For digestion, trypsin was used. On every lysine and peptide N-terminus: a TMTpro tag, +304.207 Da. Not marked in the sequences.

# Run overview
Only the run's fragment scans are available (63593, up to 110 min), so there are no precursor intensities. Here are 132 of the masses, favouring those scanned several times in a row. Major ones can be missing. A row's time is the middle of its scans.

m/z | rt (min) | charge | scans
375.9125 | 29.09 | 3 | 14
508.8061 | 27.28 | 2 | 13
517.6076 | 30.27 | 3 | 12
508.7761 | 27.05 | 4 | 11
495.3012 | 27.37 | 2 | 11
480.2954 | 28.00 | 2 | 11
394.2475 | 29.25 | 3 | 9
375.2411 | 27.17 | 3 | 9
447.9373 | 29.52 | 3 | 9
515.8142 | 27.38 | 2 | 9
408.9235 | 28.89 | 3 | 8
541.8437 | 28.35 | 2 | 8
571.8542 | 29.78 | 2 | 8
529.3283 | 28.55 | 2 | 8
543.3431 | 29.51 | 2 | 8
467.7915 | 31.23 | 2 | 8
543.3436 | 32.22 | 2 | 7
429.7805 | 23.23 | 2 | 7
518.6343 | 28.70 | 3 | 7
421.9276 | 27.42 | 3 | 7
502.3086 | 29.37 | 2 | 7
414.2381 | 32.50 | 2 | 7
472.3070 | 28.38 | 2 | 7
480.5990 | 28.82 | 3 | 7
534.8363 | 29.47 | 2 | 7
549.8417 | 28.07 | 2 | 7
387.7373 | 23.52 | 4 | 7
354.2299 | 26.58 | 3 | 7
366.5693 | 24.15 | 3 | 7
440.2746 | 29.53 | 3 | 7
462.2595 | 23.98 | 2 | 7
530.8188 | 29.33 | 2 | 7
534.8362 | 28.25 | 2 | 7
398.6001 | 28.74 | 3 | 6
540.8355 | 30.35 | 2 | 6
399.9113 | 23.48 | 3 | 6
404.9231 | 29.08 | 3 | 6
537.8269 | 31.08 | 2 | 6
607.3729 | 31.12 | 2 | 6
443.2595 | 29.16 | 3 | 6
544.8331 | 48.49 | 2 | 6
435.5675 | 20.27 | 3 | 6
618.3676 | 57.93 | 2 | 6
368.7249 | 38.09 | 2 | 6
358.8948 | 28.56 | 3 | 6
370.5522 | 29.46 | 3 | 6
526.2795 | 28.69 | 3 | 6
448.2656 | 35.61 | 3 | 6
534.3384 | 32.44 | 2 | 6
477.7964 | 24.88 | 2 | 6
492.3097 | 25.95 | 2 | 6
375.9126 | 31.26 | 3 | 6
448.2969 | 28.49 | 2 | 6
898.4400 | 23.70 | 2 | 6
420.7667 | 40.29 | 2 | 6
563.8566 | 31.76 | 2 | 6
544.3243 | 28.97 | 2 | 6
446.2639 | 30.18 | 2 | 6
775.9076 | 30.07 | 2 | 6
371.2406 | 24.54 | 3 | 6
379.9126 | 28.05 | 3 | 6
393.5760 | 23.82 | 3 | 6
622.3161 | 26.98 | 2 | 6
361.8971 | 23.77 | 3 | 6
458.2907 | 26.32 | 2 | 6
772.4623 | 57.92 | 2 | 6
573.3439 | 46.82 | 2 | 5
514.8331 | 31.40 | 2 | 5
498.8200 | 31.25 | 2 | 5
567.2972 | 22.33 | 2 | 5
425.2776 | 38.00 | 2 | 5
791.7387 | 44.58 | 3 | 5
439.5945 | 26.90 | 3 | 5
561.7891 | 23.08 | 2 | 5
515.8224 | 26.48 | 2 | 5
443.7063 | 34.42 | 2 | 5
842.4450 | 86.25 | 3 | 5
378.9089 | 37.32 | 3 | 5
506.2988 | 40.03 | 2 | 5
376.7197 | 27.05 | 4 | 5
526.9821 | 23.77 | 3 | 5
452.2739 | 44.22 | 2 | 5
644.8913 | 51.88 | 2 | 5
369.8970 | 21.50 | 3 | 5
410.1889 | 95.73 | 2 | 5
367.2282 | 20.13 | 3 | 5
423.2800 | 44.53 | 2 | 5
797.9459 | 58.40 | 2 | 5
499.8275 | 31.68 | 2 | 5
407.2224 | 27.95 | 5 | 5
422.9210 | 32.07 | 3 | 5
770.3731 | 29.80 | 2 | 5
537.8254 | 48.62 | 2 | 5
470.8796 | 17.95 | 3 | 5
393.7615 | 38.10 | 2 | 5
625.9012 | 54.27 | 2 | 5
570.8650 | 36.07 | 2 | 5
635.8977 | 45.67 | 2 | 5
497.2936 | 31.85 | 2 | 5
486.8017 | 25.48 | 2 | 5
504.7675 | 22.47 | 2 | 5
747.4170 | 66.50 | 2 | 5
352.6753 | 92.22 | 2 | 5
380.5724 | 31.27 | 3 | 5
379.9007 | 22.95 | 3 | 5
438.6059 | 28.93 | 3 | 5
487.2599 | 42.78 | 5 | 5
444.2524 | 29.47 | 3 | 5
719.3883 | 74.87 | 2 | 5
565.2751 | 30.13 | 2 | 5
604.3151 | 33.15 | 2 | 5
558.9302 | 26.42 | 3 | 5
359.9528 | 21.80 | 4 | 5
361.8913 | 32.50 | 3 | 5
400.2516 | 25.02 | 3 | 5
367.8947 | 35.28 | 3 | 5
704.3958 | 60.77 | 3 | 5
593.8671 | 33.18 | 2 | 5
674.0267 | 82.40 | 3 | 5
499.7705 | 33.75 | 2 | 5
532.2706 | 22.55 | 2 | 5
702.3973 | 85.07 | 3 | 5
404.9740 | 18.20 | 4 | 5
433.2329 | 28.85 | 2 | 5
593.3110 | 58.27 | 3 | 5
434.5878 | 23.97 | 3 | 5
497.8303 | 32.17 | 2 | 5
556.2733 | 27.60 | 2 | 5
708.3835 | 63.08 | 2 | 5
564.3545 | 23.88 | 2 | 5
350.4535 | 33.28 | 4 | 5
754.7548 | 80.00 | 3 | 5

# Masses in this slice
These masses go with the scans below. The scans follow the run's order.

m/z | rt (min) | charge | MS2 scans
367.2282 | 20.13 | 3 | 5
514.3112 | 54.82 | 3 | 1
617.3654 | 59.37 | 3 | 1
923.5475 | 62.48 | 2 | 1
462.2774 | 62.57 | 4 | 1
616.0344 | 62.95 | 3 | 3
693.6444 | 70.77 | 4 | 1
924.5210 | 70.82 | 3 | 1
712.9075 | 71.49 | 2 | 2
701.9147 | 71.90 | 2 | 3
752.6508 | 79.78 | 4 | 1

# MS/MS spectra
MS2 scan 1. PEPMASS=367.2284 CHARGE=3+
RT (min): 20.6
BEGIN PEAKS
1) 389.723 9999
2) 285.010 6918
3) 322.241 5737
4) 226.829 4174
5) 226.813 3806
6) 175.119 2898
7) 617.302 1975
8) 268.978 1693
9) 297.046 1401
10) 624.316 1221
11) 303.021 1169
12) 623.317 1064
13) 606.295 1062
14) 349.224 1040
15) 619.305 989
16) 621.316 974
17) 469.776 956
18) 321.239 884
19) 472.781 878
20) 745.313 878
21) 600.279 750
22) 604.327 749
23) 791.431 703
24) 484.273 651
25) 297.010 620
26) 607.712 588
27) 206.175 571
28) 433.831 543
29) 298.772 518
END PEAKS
Identified fragments: none
Suggested sequence: unidentified

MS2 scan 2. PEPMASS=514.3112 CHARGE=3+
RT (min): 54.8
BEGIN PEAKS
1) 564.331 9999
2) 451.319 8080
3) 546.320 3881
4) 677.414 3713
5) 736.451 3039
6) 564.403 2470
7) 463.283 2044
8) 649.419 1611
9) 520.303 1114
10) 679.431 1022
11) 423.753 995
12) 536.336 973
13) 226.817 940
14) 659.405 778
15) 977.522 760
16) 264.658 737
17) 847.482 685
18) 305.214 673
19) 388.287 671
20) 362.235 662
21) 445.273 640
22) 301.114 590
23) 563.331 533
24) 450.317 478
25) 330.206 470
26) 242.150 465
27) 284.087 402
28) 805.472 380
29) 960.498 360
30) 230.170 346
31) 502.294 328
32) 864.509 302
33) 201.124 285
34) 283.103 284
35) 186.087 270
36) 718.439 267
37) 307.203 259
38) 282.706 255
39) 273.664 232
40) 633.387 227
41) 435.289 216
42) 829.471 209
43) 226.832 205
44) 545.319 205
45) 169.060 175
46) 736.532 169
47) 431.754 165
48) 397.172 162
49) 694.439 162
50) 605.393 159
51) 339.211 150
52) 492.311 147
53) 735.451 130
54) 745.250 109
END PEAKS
Identified fragments:
564.331: b3
451.319: y1
546.320: b3-H2O
677.414: b4
736.451: y4
564.403: y2
463.283: b2
649.419: a4
679.431: y3
423.753: y5-H2O^2
536.336: a3
659.405: b4-H2O
977.522: b7
847.482: y5-NH3
305.214: tag ion
362.235: b1
445.273: b2-H2O
301.114: internal-QGD
242.150: internal-LQ
805.472: b5
960.498: b7-NH3
864.509: y5
186.087: internal-QG
718.439: y4-H2O
282.706: y2^2
435.289: a2
Suggested sequence: GTTLQGDLK - 0.99

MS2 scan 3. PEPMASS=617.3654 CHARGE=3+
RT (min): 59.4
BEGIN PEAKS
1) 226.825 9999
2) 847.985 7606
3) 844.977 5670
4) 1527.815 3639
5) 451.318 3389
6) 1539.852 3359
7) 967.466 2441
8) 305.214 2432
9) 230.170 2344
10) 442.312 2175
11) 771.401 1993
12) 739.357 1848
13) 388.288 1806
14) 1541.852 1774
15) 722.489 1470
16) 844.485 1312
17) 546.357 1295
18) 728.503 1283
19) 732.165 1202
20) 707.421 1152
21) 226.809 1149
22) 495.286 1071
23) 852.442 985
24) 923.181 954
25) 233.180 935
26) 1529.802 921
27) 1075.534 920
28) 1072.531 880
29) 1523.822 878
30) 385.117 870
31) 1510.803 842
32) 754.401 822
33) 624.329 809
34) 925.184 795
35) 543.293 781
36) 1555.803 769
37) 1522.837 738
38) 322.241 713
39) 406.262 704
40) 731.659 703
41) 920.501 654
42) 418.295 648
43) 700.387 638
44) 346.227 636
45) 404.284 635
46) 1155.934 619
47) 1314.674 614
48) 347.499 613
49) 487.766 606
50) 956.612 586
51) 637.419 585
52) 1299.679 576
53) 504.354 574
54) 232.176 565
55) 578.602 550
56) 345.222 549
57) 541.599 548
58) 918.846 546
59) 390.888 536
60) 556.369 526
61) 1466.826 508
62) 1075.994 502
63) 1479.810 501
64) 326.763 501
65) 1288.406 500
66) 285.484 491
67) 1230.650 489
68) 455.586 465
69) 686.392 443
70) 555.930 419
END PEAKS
Identified fragments:
451.318: y1
967.466: b5
305.214: tag ion
442.312: y2^2
739.357: b3
495.286: b1
852.442: b4
624.329: b2
700.387: b6^2
556.369: y4^2
Suggested sequence: W(kyn)EDLDKK - 0.90

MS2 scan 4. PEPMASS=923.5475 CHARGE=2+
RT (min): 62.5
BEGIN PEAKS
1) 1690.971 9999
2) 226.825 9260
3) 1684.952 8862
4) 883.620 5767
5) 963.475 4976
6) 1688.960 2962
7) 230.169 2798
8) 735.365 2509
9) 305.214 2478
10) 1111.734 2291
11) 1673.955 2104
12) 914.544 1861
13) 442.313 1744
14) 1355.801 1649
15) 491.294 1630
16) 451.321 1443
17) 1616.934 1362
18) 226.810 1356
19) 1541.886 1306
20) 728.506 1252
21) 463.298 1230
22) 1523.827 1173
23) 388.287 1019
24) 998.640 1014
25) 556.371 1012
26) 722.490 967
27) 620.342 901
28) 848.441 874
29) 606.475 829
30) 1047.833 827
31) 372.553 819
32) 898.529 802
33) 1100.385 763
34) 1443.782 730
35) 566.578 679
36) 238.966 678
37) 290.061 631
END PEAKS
Relative to scan 3, the neutral mass is about 3.99 Da lighter. Shared peaks include that scan's y1 and y4^2. Moved by the same mass: scan 3's b1 to 491.294, b2 to 620.342, b3 to 735.365, b4 to 848.441, b5 to 963.475.
Identified fragments:
883.620: y2
963.475: b5
735.365: b3
305.214: tag ion
1111.734: y4
914.544: prec-H2O^2
1355.801: y6
491.294: b1
451.321: y1
463.298: a1
998.640: y3
556.371: y4^2
620.342: b2
848.441: b4
Suggested sequence: WEDLDKK - 0.99

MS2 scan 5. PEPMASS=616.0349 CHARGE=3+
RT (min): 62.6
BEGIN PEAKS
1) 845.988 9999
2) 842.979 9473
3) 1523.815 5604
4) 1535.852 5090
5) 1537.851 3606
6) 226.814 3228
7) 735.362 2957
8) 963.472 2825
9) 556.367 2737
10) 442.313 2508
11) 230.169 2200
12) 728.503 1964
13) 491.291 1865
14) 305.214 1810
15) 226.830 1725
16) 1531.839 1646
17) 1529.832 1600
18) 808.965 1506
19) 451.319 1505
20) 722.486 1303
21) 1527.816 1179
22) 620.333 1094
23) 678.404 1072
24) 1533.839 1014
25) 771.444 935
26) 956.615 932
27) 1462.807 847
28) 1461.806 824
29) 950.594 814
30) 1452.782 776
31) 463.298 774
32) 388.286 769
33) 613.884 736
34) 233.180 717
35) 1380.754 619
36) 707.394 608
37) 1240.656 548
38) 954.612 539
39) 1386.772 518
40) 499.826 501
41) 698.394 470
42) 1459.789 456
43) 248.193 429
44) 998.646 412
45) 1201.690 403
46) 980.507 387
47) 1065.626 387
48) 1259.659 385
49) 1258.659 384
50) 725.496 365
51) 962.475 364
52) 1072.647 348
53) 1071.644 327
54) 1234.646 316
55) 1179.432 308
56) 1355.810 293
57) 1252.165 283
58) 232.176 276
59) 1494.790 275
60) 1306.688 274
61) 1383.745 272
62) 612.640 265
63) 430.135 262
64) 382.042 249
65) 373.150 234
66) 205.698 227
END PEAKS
Same neutral mass as scan 4, at another charge and at about the same time. Recurring here: scan 4's b1, b2, b3, b5, y1, y3, y4^2 and y6.
Identified fragments:
735.362: b3
963.472: b5
556.367: y4^2
442.313: y2^2
491.291: b1
305.214: tag ion
451.319: y1
620.333: b2
678.404: y6^2
463.298: a1
613.884: y5^2
499.826: y3^2
698.394: b6^2
998.646: y3
1355.810: y6
Suggested sequence: WEDLDKK - 0.99

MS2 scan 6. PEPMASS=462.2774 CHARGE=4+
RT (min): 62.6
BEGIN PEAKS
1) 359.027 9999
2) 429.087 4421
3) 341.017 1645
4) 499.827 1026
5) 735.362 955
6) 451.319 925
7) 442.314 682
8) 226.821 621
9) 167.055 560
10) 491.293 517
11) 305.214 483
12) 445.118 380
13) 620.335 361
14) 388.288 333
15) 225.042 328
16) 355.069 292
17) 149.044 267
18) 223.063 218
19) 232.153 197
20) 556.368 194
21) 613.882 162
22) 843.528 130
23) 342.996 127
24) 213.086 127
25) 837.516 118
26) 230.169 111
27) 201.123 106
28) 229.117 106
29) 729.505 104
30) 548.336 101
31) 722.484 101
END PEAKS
The same neutral mass as scan 4, in a different charge state and at about the same time. Recurring here: that scan's b1, b2, b3, y1 and y4^2.
Identified fragments:
499.827: y3^2
735.362: b3
451.319: y1
442.314: y2^2
491.293: b1
305.214: tag ion
620.335: b2
556.368: y4^2
613.882: y5^2
Suggested sequence: WEDLDKK - 0.99

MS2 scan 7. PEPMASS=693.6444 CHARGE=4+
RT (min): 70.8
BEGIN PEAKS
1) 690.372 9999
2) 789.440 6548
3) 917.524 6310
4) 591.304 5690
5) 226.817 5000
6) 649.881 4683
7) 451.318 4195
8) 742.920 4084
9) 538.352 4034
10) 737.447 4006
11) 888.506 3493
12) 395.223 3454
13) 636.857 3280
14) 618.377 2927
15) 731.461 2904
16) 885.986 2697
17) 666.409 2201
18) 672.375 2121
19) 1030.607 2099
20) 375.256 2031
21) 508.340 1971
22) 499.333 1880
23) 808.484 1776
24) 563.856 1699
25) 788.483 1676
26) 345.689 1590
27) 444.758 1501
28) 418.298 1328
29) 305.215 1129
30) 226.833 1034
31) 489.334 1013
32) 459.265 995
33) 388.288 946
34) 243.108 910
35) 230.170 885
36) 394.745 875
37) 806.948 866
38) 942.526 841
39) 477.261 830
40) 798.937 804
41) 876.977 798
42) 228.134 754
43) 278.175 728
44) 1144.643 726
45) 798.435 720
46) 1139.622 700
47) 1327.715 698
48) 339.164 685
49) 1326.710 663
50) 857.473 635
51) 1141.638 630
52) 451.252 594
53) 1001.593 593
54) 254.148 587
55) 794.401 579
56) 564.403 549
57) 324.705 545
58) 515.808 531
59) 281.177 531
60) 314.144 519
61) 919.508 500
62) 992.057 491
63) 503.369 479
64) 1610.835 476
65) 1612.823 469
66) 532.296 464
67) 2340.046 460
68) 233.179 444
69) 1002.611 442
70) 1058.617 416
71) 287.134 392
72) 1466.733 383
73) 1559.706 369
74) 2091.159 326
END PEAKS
Identified fragments:
690.372: b4
789.440: b5
591.304: b3
649.881: y7^2
451.318: y1
742.920: y8^2
888.506: b6
885.986: y11^2
508.340: y2
499.333: y4^2
563.856: y5^2
305.215: tag ion
806.948: y9^2
942.526: y12^2
477.261: b2
798.937: y9-NH3^2 isotope
876.977: y11-H2O^2
798.435: y9-NH3^2
857.473: y10^2
1001.593: b7
992.057: y13^2
1058.617: b8
287.134: internal-GTQ
Suggested sequence: GN(deam)NVVVLGTQWGDEGKGK - 0.90; alternatively GNN(deam)VVVLGTQWGDEGKGK - 0.05

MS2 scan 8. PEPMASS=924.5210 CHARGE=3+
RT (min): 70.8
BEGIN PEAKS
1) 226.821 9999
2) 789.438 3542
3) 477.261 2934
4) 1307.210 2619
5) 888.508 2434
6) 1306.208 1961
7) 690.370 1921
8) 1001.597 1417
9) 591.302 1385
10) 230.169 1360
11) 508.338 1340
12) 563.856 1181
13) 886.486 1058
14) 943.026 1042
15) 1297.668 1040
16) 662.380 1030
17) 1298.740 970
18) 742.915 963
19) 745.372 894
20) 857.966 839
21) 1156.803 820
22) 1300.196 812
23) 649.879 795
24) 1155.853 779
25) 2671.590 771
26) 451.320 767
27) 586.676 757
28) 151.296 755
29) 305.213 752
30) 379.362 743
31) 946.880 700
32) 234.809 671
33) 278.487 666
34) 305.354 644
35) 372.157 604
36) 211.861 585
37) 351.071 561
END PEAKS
Same neutral mass as scan 7, at another charge and at about the same time. The peaks in common include scan 7's b5, b6, b7, y1, y2, y5^2, y7^2 and y8^2.
Identified fragments:
789.438: b5
477.261: b2
888.508: b6
690.370: b4
1001.597: b7
591.302: b3
508.338: y2
563.856: y5^2
662.380: a4
1298.740: y7
742.915: y8^2
649.879: y7^2
451.320: y1
305.213: tag ion
Suggested sequence: GN(deam)NVVVLGTQWGDEGKGK - 0.95

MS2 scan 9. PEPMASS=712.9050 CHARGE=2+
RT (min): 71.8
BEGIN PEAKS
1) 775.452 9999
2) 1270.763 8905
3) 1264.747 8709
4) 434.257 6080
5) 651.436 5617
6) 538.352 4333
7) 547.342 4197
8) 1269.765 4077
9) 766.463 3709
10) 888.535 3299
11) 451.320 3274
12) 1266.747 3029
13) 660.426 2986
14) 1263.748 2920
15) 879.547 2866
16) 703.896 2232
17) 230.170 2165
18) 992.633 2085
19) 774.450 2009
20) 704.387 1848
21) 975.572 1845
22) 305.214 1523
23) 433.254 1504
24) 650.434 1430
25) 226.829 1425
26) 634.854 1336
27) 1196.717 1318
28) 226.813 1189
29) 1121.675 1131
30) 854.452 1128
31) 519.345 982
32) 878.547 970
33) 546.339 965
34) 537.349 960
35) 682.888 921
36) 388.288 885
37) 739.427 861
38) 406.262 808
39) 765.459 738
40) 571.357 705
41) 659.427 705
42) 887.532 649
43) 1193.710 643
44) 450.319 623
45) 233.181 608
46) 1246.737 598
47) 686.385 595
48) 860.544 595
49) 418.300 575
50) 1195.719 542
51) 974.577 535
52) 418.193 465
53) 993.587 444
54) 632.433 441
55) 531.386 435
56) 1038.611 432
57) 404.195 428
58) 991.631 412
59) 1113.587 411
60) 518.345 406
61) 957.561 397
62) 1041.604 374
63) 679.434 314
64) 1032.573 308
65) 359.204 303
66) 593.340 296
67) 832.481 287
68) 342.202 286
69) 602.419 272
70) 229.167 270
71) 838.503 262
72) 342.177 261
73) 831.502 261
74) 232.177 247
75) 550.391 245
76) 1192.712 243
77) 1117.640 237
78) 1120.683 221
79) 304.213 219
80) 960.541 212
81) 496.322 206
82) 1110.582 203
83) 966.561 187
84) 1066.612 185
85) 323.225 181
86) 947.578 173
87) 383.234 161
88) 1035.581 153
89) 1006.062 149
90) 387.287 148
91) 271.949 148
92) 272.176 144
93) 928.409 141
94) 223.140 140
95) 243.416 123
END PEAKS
Identified fragments:
703.896: prec-H2O^2
704.387: prec-NH3^2
305.214: tag ion
854.452: b5
739.427: b4
571.357: y5
686.385: y6
418.300: b1
531.386: b2
1038.611: a7
359.204: y3
602.419: b3
342.177: y3-NH3
1066.612: b7
Suggested sequence: LLADDIVPSR, carrying a sodium ion in place of a proton (+21.982 Da) at an undetermined site - 0.40; alternatively another sequence or form - 0.60

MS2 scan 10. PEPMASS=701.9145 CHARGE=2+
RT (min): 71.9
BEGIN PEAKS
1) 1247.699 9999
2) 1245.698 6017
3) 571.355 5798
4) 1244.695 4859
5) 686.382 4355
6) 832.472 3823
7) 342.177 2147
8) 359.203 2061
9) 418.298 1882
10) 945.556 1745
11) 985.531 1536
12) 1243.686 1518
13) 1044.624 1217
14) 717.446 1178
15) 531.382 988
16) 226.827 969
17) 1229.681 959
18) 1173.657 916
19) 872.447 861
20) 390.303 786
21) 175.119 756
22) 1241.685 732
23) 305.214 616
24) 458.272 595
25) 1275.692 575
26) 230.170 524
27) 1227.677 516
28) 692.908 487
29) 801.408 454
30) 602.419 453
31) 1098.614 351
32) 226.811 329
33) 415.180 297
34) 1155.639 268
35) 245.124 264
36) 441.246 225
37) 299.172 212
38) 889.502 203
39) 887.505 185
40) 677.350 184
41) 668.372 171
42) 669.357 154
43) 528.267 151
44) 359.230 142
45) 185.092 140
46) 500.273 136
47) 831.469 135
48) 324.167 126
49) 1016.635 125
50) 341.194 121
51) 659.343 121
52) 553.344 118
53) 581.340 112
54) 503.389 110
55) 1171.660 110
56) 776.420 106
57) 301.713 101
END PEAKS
Identified fragments:
571.355: y5
686.382: y6
832.472: b5
342.177: y3-NH3
359.203: y3
418.298: b1
945.556: b6
985.531: y9
1044.624: b7
717.446: b4
531.382: b2
872.447: y8
390.303: a1
175.119: y1
305.214: tag ion
458.272: y4
692.908: prec-H2O^2
801.408: y7
602.419: b3
415.180: internal-LADD
245.124: y2-NH3
441.246: y4-NH3
668.372: y6-H2O
669.357: y6-NH3
185.092: internal-PS
1016.635: a7
341.194: y3-H2O
553.344: y5-H2O
503.389: a2
Suggested sequence: LLADDIVPSR - 0.99

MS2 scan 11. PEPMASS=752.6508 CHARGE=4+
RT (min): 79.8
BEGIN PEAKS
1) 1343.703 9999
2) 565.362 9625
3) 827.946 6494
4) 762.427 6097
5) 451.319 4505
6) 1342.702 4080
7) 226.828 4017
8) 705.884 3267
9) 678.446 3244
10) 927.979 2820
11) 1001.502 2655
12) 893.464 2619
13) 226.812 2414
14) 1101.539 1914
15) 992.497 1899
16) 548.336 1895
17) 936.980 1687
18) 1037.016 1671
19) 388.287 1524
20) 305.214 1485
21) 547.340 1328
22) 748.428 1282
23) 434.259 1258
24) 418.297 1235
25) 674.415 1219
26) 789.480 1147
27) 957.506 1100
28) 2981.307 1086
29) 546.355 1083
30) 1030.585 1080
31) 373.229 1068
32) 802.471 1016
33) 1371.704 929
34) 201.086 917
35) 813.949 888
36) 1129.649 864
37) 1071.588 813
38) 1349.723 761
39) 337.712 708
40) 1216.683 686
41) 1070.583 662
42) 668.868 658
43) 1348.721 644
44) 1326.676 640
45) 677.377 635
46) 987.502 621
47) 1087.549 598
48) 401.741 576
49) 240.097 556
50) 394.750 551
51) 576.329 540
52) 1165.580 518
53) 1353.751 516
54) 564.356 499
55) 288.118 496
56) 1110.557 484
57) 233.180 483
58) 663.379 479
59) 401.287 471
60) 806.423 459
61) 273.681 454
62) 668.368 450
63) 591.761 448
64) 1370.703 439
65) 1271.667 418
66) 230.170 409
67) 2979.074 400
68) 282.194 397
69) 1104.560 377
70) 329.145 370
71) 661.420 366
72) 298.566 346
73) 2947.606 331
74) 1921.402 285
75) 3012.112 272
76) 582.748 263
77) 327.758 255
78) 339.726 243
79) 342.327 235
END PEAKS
Identified fragments:
565.362: y2
827.946: b13^2
762.427: b12^2
451.319: y1
705.884: b11^2
678.446: y3
927.979: b15-H2O^2
1001.502: b16^2
893.464: b14^2
1101.539: b18^2
992.497: b16-H2O^2
548.336: y2-NH3
936.980: b15^2
1037.016: b17^2
305.214: tag ion
418.297: b1
674.415: b3
789.480: y4-NH3
546.355: b2
1030.585: b7
802.471: b5
201.086: internal-EA
1129.649: b8
1216.683: b9
668.868: b10-H2O^2 isotope
677.377: b10^2
1165.580: b19^2
1353.751: b10
288.118: internal-SEA
668.368: b10-H2O^2
329.145: internal-AEQ
661.420: y3-NH3
339.726: y3^2
Suggested sequence: LQQAGIDVSHGLMMSEAEQLNK - 0.99

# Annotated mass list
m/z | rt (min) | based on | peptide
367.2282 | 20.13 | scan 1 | unknown
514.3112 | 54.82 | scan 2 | GTTLQGDLK
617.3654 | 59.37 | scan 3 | W(kyn)EDLDKK
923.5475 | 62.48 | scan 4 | WEDLDKK
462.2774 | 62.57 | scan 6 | WEDLDKK
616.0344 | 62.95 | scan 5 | WEDLDKK
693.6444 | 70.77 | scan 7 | GN(deam)NVVVLGTQWGDEGKGK (site uncertain)
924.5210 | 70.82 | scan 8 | GN(deam)NVVVLGTQWGDEGKGK
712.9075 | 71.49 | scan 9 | LLADDIVPSR plus a sodium ion in place of a proton (+21.982 Da), site not determined (only a guess)
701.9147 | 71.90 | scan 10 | LLADDIVPSR
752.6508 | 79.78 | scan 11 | LQQAGIDVSHGLMMSEAEQLNK